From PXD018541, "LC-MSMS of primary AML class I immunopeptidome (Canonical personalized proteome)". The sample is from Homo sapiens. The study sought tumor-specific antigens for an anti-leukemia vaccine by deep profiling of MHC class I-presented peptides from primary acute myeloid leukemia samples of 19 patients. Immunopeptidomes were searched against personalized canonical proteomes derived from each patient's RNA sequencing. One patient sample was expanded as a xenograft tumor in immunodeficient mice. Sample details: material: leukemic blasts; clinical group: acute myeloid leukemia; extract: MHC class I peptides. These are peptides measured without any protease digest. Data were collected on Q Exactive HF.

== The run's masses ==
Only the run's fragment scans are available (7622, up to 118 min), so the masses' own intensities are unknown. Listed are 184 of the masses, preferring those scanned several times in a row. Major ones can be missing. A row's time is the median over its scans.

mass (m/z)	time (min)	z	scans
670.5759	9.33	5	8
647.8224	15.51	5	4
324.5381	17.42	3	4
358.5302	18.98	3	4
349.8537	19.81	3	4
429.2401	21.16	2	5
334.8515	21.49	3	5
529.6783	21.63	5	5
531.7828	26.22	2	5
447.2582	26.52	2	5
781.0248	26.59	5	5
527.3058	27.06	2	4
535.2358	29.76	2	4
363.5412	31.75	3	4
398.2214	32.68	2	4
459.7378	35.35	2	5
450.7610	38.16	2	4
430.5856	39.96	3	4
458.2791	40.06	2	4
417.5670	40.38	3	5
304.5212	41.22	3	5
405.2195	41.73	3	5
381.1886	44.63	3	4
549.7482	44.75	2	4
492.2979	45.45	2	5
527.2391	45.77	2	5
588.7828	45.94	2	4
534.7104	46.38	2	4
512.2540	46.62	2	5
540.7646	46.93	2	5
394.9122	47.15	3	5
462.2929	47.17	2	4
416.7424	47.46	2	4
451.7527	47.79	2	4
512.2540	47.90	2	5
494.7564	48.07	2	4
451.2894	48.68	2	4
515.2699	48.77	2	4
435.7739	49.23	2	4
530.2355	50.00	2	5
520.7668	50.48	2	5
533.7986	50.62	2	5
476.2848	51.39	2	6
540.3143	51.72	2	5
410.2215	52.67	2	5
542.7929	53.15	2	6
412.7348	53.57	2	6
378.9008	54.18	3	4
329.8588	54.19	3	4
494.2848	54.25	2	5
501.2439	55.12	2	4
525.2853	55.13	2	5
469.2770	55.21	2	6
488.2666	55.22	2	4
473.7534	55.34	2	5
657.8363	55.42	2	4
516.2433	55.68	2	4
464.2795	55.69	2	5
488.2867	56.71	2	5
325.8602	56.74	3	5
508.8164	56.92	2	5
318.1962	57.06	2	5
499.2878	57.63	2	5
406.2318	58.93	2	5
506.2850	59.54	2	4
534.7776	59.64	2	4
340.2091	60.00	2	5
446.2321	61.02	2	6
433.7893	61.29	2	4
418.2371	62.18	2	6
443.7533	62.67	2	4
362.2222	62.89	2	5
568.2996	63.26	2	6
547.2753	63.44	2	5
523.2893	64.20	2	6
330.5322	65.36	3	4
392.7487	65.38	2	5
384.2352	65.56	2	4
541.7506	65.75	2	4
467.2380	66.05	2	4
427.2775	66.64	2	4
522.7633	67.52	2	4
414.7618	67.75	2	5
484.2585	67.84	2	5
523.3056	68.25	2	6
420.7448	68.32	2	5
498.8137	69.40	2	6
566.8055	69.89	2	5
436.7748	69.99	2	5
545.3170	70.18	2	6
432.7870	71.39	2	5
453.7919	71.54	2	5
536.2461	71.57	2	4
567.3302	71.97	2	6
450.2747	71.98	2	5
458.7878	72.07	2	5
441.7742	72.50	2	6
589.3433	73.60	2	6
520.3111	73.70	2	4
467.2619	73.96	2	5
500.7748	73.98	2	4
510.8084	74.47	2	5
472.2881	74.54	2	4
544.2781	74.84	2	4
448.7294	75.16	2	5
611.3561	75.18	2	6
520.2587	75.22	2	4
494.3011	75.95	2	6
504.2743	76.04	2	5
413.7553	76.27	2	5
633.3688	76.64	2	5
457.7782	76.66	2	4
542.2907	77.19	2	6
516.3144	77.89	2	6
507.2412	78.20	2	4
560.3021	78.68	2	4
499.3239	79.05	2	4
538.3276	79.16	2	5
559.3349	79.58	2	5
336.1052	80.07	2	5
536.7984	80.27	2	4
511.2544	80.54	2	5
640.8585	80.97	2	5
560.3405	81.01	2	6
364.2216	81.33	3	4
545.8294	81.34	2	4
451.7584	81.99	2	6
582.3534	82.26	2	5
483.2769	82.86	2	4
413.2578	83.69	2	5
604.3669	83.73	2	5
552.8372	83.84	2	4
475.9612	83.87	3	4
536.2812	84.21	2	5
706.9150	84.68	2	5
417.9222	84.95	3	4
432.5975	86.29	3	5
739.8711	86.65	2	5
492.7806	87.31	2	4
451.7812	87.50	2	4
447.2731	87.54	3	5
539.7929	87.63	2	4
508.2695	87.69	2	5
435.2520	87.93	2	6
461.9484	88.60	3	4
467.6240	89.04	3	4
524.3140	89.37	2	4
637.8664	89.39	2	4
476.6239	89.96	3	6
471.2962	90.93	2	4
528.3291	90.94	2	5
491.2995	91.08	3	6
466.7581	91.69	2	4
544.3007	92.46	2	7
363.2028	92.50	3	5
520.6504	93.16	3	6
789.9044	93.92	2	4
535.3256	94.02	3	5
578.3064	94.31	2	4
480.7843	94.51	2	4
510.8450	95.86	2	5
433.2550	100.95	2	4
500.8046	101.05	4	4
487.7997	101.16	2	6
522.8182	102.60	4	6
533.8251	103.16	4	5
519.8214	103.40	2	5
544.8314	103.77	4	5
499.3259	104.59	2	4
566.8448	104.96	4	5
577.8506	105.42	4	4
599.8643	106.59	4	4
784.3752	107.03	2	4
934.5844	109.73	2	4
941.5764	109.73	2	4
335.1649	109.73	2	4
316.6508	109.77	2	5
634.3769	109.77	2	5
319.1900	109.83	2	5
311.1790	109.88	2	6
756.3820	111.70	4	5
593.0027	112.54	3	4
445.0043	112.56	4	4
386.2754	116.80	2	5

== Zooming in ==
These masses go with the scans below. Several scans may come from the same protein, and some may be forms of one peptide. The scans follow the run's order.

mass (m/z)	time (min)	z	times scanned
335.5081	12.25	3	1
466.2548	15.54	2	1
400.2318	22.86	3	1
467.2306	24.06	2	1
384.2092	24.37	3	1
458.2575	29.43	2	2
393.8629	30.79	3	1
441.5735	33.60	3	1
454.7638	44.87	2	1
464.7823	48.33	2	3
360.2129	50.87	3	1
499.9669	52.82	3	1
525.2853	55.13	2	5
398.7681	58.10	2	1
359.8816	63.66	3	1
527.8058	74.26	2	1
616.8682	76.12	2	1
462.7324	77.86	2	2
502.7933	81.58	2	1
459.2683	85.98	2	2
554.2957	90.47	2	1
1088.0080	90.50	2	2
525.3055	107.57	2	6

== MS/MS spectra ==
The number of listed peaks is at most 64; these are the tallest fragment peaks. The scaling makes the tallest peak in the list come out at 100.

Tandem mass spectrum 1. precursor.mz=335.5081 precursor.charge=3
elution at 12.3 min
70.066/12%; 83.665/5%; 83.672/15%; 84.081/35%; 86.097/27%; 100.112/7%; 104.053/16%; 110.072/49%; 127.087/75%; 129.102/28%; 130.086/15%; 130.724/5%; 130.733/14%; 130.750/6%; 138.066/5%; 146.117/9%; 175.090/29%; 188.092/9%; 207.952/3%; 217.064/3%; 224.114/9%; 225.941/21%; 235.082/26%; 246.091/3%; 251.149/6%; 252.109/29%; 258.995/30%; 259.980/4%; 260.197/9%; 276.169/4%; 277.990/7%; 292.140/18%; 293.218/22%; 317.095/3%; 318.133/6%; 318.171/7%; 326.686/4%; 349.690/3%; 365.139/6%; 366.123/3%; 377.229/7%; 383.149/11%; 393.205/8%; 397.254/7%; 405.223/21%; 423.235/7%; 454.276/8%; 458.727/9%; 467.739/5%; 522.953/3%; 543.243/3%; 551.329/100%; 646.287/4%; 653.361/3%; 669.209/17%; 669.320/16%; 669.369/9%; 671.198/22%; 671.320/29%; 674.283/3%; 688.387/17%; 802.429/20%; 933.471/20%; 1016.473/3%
ID: AMNHPGHLK - 99%
Matched peaks: imm P = 70.066; imm K-NH3 = 84.081; imm L/I = 86.097; imm M = 104.053; imm H = 110.072; y(1)-H2O = 129.102; y(1)-NH3 = 130.086; a(2) = 175.090; y(2) = 260.197; y(5)++ = 276.169; internal HPG = 292.140; internal MNH = 383.149; y(7)-NH3++ = 393.205; y(3) = 397.254; internal PGHL = 405.223; y(4) = 454.276; y(8)-NH3++ = 458.727; y(5) = 551.329; y(6) = 688.387; y(7) = 802.429; y(8) = 933.471

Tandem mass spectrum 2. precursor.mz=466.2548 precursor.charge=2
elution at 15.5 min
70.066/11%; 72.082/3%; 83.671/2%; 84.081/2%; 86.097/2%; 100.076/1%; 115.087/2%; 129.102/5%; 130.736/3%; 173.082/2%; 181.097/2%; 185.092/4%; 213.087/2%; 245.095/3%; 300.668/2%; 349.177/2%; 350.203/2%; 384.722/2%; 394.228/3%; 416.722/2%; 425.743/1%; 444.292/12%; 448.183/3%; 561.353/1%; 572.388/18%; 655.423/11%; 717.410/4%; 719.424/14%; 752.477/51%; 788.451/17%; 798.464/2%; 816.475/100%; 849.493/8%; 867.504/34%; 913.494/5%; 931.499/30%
ID: DPM(ox)KARVV - 99%
Matched peaks: imm P = 70.066; imm V = 72.082; imm K-NH3 = 84.081; y(1)-H2O = 100.076; a(2) = 185.092; b(2) = 213.087; internal PM(ox) = 245.095; b(6)-H2O++ = 349.177; y(4) = 444.292; y(5) = 572.388; y(6)-CH4SO = 655.423; y(6) = 719.424; y(7)-CH4SO = 752.477; y(7) = 816.475; p = 931.499

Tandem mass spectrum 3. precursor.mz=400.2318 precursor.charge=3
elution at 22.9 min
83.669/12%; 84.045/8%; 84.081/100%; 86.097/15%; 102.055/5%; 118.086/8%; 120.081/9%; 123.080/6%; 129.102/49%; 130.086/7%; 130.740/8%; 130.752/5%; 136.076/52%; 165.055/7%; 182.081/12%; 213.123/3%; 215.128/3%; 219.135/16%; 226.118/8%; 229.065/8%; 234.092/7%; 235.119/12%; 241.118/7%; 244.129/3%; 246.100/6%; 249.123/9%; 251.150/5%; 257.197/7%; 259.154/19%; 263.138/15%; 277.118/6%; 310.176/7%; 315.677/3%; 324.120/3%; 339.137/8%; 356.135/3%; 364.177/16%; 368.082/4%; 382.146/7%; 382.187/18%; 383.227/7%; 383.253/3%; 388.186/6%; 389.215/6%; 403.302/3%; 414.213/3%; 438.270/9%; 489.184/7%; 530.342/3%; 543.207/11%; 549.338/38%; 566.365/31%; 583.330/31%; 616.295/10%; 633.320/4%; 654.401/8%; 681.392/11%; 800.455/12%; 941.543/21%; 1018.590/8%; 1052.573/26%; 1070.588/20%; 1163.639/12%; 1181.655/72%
ID: KEFLDKKKY - 99%
Matched peaks: imm E-H2O = 84.045; imm K-NH3 = 84.081; imm L/I = 86.097; imm E = 102.055; imm F = 120.081; imm Y = 136.076; y(1) = 182.081; b(2)-NH3 = 241.118; y(2) = 310.176; b(3)-NH3 = 388.186; y(3) = 438.270; y(4)-NH3 = 549.338; y(4) = 566.365; b(5)-NH3 = 616.295; b(5) = 633.320; y(5) = 681.392; y(7) = 941.543; y(8)-H2O = 1052.573; y(8) = 1070.588

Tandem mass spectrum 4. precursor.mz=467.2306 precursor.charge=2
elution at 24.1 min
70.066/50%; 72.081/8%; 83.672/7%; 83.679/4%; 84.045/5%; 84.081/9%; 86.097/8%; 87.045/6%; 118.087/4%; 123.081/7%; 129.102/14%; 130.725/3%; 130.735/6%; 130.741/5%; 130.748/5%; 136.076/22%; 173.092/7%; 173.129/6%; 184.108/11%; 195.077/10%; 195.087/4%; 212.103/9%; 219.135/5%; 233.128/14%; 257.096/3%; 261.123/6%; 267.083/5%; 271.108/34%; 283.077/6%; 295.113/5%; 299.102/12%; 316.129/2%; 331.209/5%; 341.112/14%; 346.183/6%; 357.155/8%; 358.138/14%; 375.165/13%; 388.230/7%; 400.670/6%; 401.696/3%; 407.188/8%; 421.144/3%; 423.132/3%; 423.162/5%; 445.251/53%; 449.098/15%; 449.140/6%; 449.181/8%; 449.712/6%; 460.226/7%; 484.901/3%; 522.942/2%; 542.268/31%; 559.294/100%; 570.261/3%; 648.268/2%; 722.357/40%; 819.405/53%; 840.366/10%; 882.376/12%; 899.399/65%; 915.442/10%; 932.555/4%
ID: NPYNGGGRV - 99%
Matched peaks: imm P = 70.066; imm V = 72.081; y(1) = 118.087; imm Y = 136.076; a(2) = 184.108; b(2)-NH3 = 195.077; b(2) = 212.103; internal PY-CO = 233.128; internal PY = 261.123; y(3) = 331.209; b(3)-H2O = 357.155; b(3)-NH3 = 358.138; b(3) = 375.165; y(4) = 388.230; y(8)-NH3++ = 401.696; y(5) = 445.251; y(6)-NH3 = 542.268; y(6) = 559.294; y(7) = 722.357; y(8) = 819.405

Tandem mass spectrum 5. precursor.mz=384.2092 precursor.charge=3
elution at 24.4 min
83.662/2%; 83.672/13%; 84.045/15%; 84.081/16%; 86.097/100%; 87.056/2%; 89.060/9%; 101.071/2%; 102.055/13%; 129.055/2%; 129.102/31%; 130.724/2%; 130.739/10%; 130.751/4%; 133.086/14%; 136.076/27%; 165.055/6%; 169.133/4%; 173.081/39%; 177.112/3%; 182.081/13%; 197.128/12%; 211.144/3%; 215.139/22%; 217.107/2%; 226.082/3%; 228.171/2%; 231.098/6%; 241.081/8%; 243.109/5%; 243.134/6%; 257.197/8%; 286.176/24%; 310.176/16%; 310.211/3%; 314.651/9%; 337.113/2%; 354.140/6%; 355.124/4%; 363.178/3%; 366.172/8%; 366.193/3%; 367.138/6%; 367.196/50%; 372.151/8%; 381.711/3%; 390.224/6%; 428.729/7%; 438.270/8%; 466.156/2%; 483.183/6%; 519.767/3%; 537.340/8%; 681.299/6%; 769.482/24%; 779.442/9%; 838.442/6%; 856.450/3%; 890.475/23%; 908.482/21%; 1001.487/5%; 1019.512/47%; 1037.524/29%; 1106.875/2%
ID: LEENQVKKY - 99%
Matched peaks: imm E-H2O = 84.045; imm K-NH3 = 84.081; imm L/I = 86.097; imm N = 87.056; imm Q = 101.071; imm E = 102.055; imm Y = 136.076; y(1) = 182.081; a(2) = 215.139; internal VK = 228.171; internal NQ = 243.109; b(2) = 243.134; internal KK = 257.197; y(2) = 310.176; internal ENQ-H2O = 354.140; internal ENQ = 372.151; y(6)-NH3++ = 381.711; y(6)++ = 390.224; y(3) = 438.270; y(4) = 537.340; y(6) = 779.442; y(7)-H2O = 890.475; y(7) = 908.482; y(8)-H2O = 1019.512; y(8) = 1037.524

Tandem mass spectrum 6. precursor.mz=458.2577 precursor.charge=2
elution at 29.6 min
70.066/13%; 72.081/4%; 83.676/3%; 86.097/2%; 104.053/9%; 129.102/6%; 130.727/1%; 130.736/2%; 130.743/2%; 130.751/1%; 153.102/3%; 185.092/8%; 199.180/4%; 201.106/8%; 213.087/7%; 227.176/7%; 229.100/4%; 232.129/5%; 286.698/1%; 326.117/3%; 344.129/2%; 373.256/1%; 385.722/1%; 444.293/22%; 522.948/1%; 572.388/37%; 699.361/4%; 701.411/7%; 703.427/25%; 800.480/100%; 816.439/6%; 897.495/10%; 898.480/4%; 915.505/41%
Compared with scan 2, the neutral mass is about 15.99 Da lighter. The peaks in common include that scan's b(2), y(4) and y(5). Moved by the same mass: that scan's y(6) to 703.427, y(7) to 800.480.
ID: DPMKARVV - 99%
Matched peaks: imm P = 70.066; imm V = 72.081; imm M = 104.053; a(2) = 185.092; internal PM-CO = 201.106; b(2) = 213.087; internal PM = 229.100; y(5)++ = 286.698; b(3)-H2O = 326.117; b(3) = 344.129; y(3) = 373.256; y(4) = 444.293; y(5) = 572.388; b(6) = 699.361; y(6) = 703.427; y(7) = 800.480; p = 915.505

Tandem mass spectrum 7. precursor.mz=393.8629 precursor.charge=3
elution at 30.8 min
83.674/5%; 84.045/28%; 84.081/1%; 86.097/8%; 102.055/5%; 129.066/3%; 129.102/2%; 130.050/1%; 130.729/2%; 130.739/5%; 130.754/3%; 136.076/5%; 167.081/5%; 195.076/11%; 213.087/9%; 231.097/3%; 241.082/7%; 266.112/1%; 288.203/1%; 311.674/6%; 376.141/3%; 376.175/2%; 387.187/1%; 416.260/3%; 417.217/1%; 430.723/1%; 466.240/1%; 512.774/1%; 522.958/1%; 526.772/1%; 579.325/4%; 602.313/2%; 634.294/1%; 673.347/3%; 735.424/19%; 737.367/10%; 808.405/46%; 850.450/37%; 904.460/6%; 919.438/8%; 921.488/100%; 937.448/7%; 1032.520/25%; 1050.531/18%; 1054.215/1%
ID: EEADRYQRL - 99%
Matched peaks: imm E-H2O = 84.045; imm L/I = 86.097; a(1) = 102.055; imm Y = 136.076; a(2) = 231.097; b(2)-H2O = 241.082; y(2) = 288.203; y(3) = 416.260; y(6)-NH3++ = 417.217; y(4) = 579.325; y(5) = 735.424; y(6) = 850.450; y(7)-NH3 = 904.460; y(7) = 921.488; y(8)-H2O = 1032.520; y(8) = 1050.531

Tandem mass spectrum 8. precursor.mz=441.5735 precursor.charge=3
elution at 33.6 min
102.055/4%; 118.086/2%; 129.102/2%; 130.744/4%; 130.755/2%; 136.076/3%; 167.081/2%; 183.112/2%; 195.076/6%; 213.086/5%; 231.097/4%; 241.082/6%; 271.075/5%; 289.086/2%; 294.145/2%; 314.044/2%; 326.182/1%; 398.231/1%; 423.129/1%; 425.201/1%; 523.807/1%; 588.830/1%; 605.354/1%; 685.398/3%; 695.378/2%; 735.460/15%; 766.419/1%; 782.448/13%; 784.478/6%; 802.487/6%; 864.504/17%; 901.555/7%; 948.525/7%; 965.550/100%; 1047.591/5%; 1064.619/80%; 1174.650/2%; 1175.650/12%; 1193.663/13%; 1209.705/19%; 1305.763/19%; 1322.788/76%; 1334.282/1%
ID: EEVTELRRKY - 99%
Matched peaks: a(1) = 102.055; imm Y = 136.076; a(2) = 231.097; b(2)-H2O = 241.082; y(8)-H2O++ = 523.807; y(4)-NH3 = 605.354; y(5) = 735.460; y(6) = 864.504; y(7)-NH3 = 948.525; y(7) = 965.550; y(8)-NH3 = 1047.591; y(8) = 1064.619; y(9)-H2O = 1175.650; y(9) = 1193.663

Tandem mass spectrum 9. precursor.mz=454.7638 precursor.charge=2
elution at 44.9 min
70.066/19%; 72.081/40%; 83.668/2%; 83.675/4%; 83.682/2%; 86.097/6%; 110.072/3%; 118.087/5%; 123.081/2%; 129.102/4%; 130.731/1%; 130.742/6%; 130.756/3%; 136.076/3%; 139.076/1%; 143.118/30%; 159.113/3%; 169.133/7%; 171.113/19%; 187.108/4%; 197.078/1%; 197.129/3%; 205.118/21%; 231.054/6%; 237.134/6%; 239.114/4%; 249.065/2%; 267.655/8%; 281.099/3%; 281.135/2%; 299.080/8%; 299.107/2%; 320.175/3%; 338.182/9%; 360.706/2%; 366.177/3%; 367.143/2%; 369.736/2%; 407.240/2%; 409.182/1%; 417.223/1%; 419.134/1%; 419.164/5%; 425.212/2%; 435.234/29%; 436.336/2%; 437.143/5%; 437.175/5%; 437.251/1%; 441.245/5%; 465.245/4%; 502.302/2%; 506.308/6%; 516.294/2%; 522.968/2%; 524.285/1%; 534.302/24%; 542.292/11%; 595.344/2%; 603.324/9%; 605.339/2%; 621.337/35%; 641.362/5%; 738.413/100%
ID: VAPVTHVSV - 99%
Matched peaks: imm P = 70.066; imm V = 72.081; imm H = 110.072; y(1) = 118.087; a(2) = 143.118; internal PV-CO = 169.133; b(2) = 171.113; y(2)-H2O = 187.108; internal PV = 197.129; y(2) = 205.118; internal HV = 237.134; internal TH = 239.114; internal VTH = 338.182; y(7)-H2O++ = 360.706; internal THVS = 425.212; internal PVTH = 435.234; internal VTHV = 437.251; y(4) = 441.245; y(5)-H2O = 524.285; internal PVTHV = 534.302; y(5) = 542.292; b(6) = 605.339; internal PVTHVS = 621.337; y(6) = 641.362; y(7) = 738.413

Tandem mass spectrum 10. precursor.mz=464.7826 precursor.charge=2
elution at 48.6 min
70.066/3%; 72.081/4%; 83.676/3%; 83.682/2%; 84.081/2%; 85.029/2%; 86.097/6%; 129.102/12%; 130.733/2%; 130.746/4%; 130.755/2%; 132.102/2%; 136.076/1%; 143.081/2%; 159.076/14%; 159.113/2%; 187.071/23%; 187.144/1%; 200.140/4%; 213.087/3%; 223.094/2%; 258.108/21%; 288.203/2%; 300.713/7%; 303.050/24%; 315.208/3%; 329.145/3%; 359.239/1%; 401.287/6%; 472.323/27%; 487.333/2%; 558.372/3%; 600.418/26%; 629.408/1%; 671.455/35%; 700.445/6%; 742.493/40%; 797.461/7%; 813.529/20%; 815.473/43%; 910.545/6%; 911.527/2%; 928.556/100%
ID: DAAAKALRI - 99%
Matched peaks: imm K-NH3 = 84.081; imm L/I = 86.097; y(1) = 132.102; internal AA = 143.081; a(2) = 159.076; b(2) = 187.071; internal AK = 200.140; b(3) = 258.108; y(2) = 288.203; y(5)++ = 300.713; b(4) = 329.145; y(3) = 401.287; y(4) = 472.323; y(5) = 600.418; y(6) = 671.455; y(7) = 742.493; b(8) = 797.461; y(8) = 813.529; p = 928.556

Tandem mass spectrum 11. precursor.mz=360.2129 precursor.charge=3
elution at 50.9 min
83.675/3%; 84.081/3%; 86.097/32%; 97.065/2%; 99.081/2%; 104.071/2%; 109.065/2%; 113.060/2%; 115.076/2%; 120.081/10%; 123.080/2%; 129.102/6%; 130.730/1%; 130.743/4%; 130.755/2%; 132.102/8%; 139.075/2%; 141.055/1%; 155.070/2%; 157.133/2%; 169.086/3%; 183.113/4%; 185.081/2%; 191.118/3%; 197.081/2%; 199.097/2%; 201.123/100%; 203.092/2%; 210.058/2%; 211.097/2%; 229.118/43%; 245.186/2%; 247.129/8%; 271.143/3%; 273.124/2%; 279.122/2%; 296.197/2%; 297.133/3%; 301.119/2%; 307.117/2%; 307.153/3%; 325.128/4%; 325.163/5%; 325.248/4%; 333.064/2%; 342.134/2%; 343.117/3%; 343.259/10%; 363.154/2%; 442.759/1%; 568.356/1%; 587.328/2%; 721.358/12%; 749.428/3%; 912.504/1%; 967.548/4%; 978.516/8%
ID: unassigned

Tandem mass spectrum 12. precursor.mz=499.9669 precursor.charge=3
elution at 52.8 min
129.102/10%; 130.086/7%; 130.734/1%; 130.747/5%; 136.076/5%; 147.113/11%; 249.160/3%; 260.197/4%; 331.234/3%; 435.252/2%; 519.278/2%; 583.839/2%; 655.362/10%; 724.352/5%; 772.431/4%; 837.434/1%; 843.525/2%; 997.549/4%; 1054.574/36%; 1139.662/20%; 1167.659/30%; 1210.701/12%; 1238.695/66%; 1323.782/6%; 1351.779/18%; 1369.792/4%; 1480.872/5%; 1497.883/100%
ID: RVRAGDTLQGIALK - 98%
Matched peaks: y(1)-H2O = 129.102; y(1)-NH3 = 130.086; y(1) = 147.113; y(2) = 260.197; y(3) = 331.234; b(8)++ = 435.252; b(10)-NH3++ = 519.278; b(6) = 655.362; y(8) = 843.525; b(9) = 997.549; b(10) = 1054.574; a(11) = 1139.662; b(11) = 1167.659; a(12) = 1210.701; b(12) = 1238.695; y(13)-H2O = 1323.782; b(13) = 1351.779; p = 1497.883

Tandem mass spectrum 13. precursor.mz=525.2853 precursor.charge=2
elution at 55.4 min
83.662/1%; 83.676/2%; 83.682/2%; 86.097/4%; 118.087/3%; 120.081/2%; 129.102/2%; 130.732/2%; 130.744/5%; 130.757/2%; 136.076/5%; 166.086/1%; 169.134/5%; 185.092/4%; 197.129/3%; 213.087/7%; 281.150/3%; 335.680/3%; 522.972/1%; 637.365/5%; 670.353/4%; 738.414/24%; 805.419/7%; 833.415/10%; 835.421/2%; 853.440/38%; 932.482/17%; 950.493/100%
ID: VPDTSRIYV - 99%
Matched peaks: imm L/I = 86.097; y(1) = 118.087; imm Y = 136.076; a(2) = 169.134; internal PD-CO = 185.092; b(2) = 197.129; internal PD = 213.087; y(2) = 281.150; y(5) = 637.365; internal PDTSRI = 670.353; y(6) = 738.414; y(7) = 853.440; b(8) = 932.482; y(8) = 950.493

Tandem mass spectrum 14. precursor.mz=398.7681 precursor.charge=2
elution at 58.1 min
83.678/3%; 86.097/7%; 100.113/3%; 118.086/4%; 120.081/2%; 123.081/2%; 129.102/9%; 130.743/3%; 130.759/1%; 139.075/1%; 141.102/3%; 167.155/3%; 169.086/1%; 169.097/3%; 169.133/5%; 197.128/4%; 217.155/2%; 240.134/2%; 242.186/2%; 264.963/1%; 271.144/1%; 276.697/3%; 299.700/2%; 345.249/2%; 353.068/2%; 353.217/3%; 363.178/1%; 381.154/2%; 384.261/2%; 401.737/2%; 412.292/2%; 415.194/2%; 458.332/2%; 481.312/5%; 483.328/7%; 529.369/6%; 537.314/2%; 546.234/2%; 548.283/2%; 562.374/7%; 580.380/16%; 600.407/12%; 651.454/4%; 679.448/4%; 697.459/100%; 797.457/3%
ID: VPAALKVV - 99%
Matched peaks: imm L/I = 86.097; y(1) = 118.086; internal PA-CO = 141.102; internal PA = 169.097; a(2) = 169.133; b(2) = 197.128; y(2) = 217.155; internal PAA = 240.134; internal LK = 242.186; y(3) = 345.249; internal PAAL = 353.217; internal AALK = 384.261; internal ALKV = 412.292; y(4) = 458.332; internal PAALK = 481.312; y(5) = 529.369; b(6)-H2O = 562.374; b(6) = 580.380; y(6) = 600.407; a(7) = 651.454; b(7) = 679.448; y(7) = 697.459

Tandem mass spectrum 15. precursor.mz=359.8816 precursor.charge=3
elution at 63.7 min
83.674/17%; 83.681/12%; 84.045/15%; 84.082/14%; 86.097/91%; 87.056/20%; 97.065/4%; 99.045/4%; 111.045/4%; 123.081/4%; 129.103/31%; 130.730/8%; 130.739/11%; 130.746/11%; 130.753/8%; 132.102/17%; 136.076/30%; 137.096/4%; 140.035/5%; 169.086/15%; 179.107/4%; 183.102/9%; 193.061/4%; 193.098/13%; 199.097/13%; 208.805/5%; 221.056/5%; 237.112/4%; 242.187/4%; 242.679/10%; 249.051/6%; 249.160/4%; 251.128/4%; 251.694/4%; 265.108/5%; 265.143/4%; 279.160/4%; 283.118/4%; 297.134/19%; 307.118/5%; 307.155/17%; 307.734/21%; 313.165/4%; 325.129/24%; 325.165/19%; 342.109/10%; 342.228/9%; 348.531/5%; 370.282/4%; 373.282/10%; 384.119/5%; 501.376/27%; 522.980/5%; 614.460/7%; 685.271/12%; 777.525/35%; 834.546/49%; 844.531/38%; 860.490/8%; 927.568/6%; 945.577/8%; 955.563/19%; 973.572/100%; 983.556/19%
ID: NEGYIKKLL - 99%
Matched peaks: imm E-H2O = 84.045; imm K-NH3 = 84.082; imm L/I = 86.097; a(1) = 87.056; y(1) = 132.102; imm Y = 136.076; y(4)-NH3++ = 242.679; y(5)++ = 307.734; internal IKK = 370.282; y(3) = 373.282; y(4) = 501.376; y(5) = 614.460; y(6) = 777.525; y(7) = 834.546; y(8)-H2O = 945.577

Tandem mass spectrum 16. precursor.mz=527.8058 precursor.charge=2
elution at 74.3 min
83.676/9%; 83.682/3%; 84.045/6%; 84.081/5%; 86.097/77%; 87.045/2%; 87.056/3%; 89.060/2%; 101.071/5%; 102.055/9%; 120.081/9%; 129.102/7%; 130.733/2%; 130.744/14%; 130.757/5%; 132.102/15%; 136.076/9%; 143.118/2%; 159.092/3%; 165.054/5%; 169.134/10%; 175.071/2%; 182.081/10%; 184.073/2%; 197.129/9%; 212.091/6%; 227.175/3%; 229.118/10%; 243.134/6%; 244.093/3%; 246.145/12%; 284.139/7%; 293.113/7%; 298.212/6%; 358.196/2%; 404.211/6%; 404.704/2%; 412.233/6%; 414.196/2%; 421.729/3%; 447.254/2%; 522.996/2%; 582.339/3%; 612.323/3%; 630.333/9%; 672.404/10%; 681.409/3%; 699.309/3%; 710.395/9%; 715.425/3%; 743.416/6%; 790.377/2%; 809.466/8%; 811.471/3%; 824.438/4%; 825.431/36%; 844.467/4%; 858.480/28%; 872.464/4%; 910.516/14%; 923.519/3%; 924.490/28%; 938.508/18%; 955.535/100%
ID: VPWKGIQNI - 50% or VPWKGLQNI - 50%
Matched peaks (best match): imm Q-NH3 = 84.045; imm K-NH3 = 84.081; imm L/I = 86.097; imm N = 87.056; imm Q = 101.071; y(1) = 132.102; imm W = 159.092; a(2) = 169.134; b(2) = 197.129; y(2)-NH3 = 229.118; y(2) = 246.145; internal PW = 284.139; internal PWK = 412.233; internal PWKGI = 582.339; y(6) = 672.404; b(6) = 681.409; internal PWKGIQ = 710.395; b(7) = 809.466; y(7) = 858.480; b(8) = 923.519; y(8)-NH3 = 938.508; y(8) = 955.535

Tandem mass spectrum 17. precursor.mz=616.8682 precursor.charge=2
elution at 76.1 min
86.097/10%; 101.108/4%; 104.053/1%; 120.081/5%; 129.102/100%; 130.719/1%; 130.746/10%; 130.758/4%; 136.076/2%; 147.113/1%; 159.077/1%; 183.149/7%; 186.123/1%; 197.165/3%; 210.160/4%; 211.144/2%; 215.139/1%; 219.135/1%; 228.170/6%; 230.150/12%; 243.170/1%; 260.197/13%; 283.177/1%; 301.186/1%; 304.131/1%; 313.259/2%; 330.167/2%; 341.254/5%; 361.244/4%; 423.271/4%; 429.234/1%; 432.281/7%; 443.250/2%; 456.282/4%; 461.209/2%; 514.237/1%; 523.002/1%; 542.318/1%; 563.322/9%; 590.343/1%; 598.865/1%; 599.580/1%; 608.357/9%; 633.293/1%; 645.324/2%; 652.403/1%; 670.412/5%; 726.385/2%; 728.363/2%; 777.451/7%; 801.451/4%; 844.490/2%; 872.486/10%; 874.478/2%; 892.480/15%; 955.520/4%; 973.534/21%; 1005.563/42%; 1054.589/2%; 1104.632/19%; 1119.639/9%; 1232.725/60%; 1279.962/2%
ID: KVLDTIMATKL - 99%
Matched peaks: imm L/I = 86.097; a(1) = 101.108; imm M = 104.053; b(2)-H2O = 210.160; b(2)-NH3 = 211.144; internal TI = 215.139; b(2) = 228.170; internal TK = 230.150; y(2)-NH3 = 243.170; y(2) = 260.197; internal ATK-H2O = 283.177; internal ATK = 301.186; internal MAT = 304.131; a(3) = 313.259; internal LDT = 330.167; b(3) = 341.254; y(3) = 361.244; internal VLDT = 429.234; y(4) = 432.281; internal LDTI = 443.250; b(4) = 456.282; internal DTIM = 461.209; b(10)-H2O++ = 542.318; y(5) = 563.322; p-NH3++ = 608.357; b(6)-H2O = 652.403; b(6) = 670.412; y(7) = 777.451; b(7) = 801.451; a(8) = 844.490; b(8) = 872.486; y(8) = 892.480; b(9)-H2O = 955.520; b(9) = 973.534; y(9) = 1005.563; y(10) = 1104.632; p = 1232.725

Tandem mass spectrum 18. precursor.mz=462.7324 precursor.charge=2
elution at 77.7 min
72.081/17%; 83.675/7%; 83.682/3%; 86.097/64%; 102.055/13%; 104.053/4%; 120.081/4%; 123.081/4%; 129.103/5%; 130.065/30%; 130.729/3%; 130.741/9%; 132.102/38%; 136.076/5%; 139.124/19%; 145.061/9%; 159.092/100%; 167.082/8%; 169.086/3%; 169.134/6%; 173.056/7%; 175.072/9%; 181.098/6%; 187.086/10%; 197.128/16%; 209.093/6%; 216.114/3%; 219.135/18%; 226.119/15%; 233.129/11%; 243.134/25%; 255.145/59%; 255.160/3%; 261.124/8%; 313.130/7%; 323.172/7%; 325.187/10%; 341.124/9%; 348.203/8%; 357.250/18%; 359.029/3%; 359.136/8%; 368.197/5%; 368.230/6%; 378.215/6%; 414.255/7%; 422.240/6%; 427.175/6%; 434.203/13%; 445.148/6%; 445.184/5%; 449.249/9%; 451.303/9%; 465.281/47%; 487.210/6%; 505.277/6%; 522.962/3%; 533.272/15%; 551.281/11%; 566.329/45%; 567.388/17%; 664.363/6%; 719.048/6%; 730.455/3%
ID: DGWTPLHV - 90%
Matched peaks: imm V = 72.081; imm L/I = 86.097; a(2) = 145.061; imm W = 159.092; b(2) = 173.056; y(2) = 255.145; b(3)-H2O = 341.124; internal PLH = 348.203; b(3) = 359.136; y(3) = 368.230; internal TPLH = 449.249; y(4) = 465.281; y(5) = 566.329

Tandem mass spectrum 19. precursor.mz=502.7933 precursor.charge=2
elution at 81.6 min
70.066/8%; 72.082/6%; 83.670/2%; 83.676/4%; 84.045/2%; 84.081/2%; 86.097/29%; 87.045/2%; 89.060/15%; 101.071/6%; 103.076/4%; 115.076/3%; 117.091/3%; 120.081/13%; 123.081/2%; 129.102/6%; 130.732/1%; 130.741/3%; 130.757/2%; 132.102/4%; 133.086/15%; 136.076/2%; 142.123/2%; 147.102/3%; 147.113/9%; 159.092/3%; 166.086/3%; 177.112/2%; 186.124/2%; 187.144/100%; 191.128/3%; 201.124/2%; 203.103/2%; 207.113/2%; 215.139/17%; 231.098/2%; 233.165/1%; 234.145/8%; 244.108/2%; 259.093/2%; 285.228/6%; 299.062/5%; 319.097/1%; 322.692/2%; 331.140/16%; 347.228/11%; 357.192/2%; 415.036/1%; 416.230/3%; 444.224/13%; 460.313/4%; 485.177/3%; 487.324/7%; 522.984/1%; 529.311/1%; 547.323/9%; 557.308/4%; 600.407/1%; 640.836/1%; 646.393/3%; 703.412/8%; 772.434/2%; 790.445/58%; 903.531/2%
ID: TLSGWILSK - 99%
Matched peaks: imm K-NH3 = 84.081; imm L/I = 86.097; y(1)-H2O = 129.102; y(1) = 147.113; imm W = 159.092; a(2) = 187.144; internal LS = 201.124; b(2) = 215.139; y(2) = 234.145; internal GW = 244.108; internal SGW = 331.140; y(3) = 347.228; internal GWI = 357.192; internal LSGW = 444.224; y(4) = 460.313; y(5) = 646.393; y(6) = 703.412; y(7)-H2O = 772.434; y(7) = 790.445; y(8) = 903.531

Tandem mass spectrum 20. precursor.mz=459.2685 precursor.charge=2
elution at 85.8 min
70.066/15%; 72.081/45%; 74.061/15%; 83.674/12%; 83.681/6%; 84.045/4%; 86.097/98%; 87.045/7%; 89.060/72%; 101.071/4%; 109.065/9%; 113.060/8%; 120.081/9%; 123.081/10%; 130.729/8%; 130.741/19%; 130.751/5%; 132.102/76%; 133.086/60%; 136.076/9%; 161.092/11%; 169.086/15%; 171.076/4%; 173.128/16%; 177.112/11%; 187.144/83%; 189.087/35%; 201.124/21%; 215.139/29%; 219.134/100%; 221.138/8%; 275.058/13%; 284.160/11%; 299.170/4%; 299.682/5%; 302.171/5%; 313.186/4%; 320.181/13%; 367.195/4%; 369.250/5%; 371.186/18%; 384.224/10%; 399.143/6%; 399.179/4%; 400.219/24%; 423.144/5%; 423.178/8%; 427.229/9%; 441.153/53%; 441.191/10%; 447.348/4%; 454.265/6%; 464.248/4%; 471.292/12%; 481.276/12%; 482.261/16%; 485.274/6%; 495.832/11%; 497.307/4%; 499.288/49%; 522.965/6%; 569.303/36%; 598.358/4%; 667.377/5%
ID: TLANVVTSL - 99%
Matched peaks: imm V = 72.081; a(1) = 74.061; imm L/I = 86.097; y(1) = 132.102; internal TS-CO = 161.092; internal TS-H2O = 171.076; a(2) = 187.144; internal TS = 189.087; y(2)-H2O = 201.124; b(2) = 215.139; y(2) = 219.134; internal LAN = 299.170; y(3)-H2O = 302.171; internal NVV = 313.186; y(3) = 320.181; internal ANVV = 384.224; b(4) = 400.219; a(5) = 471.292; b(5)-H2O = 481.276; b(5)-NH3 = 482.261; b(5) = 499.288; b(6) = 598.358

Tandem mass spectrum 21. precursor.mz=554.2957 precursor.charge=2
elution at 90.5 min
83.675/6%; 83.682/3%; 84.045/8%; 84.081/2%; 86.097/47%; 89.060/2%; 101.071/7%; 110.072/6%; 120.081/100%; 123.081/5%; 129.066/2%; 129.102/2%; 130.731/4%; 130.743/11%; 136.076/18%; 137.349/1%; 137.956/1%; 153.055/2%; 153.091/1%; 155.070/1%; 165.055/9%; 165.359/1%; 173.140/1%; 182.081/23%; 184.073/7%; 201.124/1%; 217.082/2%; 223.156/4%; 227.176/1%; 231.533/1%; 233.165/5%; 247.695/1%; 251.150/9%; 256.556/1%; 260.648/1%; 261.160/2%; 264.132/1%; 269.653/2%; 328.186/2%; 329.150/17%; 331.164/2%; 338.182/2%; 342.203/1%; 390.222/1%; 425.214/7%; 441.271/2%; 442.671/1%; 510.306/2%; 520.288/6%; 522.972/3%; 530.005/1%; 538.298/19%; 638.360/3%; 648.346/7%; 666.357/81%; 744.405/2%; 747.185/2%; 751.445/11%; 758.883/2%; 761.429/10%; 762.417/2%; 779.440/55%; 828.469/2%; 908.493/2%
ID: HLSSLQLFY - 99%
Matched peaks: imm Q-NH3 = 84.045; imm L/I = 86.097; imm Q = 101.071; imm H = 110.072; imm F = 120.081; imm Y = 136.076; y(1) = 182.081; internal LS = 201.124; a(2) = 223.156; internal LF-CO = 233.165; b(2) = 251.150; b(5)-H2O++ = 260.648; internal LF = 261.160; b(5)++ = 269.653; y(2) = 329.150; b(3) = 338.182; b(7)++ = 390.222; b(4) = 425.214; a(5) = 510.306; b(5)-H2O = 520.288; b(5) = 538.298; a(6) = 638.360; b(6)-H2O = 648.346; b(6) = 666.357; a(7) = 751.445; b(7)-H2O = 761.429; b(7)-NH3 = 762.417; b(7) = 779.440; b(8)-H2O = 908.493

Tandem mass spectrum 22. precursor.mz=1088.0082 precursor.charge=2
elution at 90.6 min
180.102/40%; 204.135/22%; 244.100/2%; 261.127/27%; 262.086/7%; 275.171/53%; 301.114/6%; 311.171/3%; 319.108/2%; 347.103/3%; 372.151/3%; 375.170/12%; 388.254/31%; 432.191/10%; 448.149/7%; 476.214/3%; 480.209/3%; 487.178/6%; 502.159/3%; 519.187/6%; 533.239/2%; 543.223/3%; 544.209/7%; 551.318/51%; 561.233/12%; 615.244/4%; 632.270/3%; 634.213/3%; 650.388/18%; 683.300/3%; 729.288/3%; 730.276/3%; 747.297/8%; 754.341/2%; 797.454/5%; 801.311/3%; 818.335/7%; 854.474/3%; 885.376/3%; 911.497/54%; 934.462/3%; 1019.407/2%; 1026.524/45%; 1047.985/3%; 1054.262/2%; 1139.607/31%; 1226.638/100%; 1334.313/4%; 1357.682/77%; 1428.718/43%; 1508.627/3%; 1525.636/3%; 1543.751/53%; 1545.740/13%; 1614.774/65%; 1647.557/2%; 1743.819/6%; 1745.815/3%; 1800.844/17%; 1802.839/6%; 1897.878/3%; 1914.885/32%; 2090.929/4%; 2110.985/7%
ID: not identified

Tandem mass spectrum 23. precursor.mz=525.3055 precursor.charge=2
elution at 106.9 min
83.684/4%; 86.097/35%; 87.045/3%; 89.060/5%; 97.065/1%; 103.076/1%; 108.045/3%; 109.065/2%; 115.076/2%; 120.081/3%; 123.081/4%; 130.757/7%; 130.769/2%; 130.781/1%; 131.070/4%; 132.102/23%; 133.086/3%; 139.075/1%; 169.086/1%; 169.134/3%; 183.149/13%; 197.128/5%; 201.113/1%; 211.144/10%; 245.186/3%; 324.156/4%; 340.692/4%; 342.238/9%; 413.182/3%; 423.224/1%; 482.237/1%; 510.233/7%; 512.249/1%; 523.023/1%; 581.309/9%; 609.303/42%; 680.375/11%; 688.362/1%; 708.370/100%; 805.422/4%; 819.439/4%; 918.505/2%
ID: VPPEWVPII - 99%
Matched peaks: imm L/I = 86.097; y(1) = 132.102; a(2) = 169.134; internal PI-CO = 183.149; b(2) = 197.128; internal PI = 211.144; y(2) = 245.186; internal PPE = 324.156; y(3) = 342.238; internal PEW = 413.182; b(4) = 423.224; internal PPEW = 510.233; internal PEWV = 512.249; a(5) = 581.309; b(5) = 609.303; a(6) = 680.375; b(6) = 708.370; b(7) = 805.422; b(8) = 918.505

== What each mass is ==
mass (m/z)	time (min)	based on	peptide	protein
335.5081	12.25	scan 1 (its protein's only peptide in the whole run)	AMNHPGHLK	DHFR (rests on one peptide)
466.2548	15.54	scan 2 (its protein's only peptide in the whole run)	DPM(ox)KARVV	SRP9 (rests on one peptide)
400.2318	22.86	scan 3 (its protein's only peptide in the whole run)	KEFLDKKKY	BUB1 (rests on one peptide)
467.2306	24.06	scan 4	NPYNGGGRV	PARP14
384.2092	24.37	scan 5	LEENQVKKY	SMC1A
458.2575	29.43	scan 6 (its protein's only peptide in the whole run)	DPMKARVV	SRP9 (rests on one peptide)
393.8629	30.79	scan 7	EEADRYQRL	SMC1A
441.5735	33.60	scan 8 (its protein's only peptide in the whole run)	EEVTELRRKY	RBM26 (rests on one peptide)
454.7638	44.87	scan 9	VAPVTHVSV	ELF1
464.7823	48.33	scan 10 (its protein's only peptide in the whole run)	DAAAKALRI	STAU1 (rests on one peptide)
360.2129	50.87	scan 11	not assigned	-
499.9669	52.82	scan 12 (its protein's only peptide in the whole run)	RVRAGDTLQGIALK	LYSMD2 (rests on one peptide)
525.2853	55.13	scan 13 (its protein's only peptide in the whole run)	VPDTSRIYV	UXT (rests on one peptide)
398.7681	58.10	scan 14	VPAALKVV	RPL13A (or a close relative)
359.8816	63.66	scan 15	NEGYIKKLL	PPP4R3A (or a close relative)
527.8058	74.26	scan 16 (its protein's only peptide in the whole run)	VPWKGIQNI (I or L uncertain)	TNRC6B (or a close relative) (rests on one peptide)
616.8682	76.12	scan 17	KVLDTIMATKL	PARP14
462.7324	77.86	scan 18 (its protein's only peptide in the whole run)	DGWTPLHV	ASB7 (rests on one peptide)
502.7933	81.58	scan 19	TLSGWILSK	CANX
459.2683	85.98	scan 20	TLANVVTSL	NR2C2 (or a close relative)
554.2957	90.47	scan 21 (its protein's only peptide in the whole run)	HLSSLQLFY	SCNM1 (rests on one peptide)
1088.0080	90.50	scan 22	not assigned	-
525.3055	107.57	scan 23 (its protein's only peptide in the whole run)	VPPEWVPII	BAG6 (rests on one peptide)

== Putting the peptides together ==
- Scans 4 and 17: 2 peptides of Protein mono-ADP-ribosyltransferase PARP14 (PARP14, Q460N5). These scans cover residues 250-258 and 278-288 of its 1801 residues.
- Scans 5 and 7: 2 peptides of Structural maintenance of chromosomes protein 1A (SMC1A, Q14683). These scans cover residues 204-212 and 367-375 of its 1233 residues.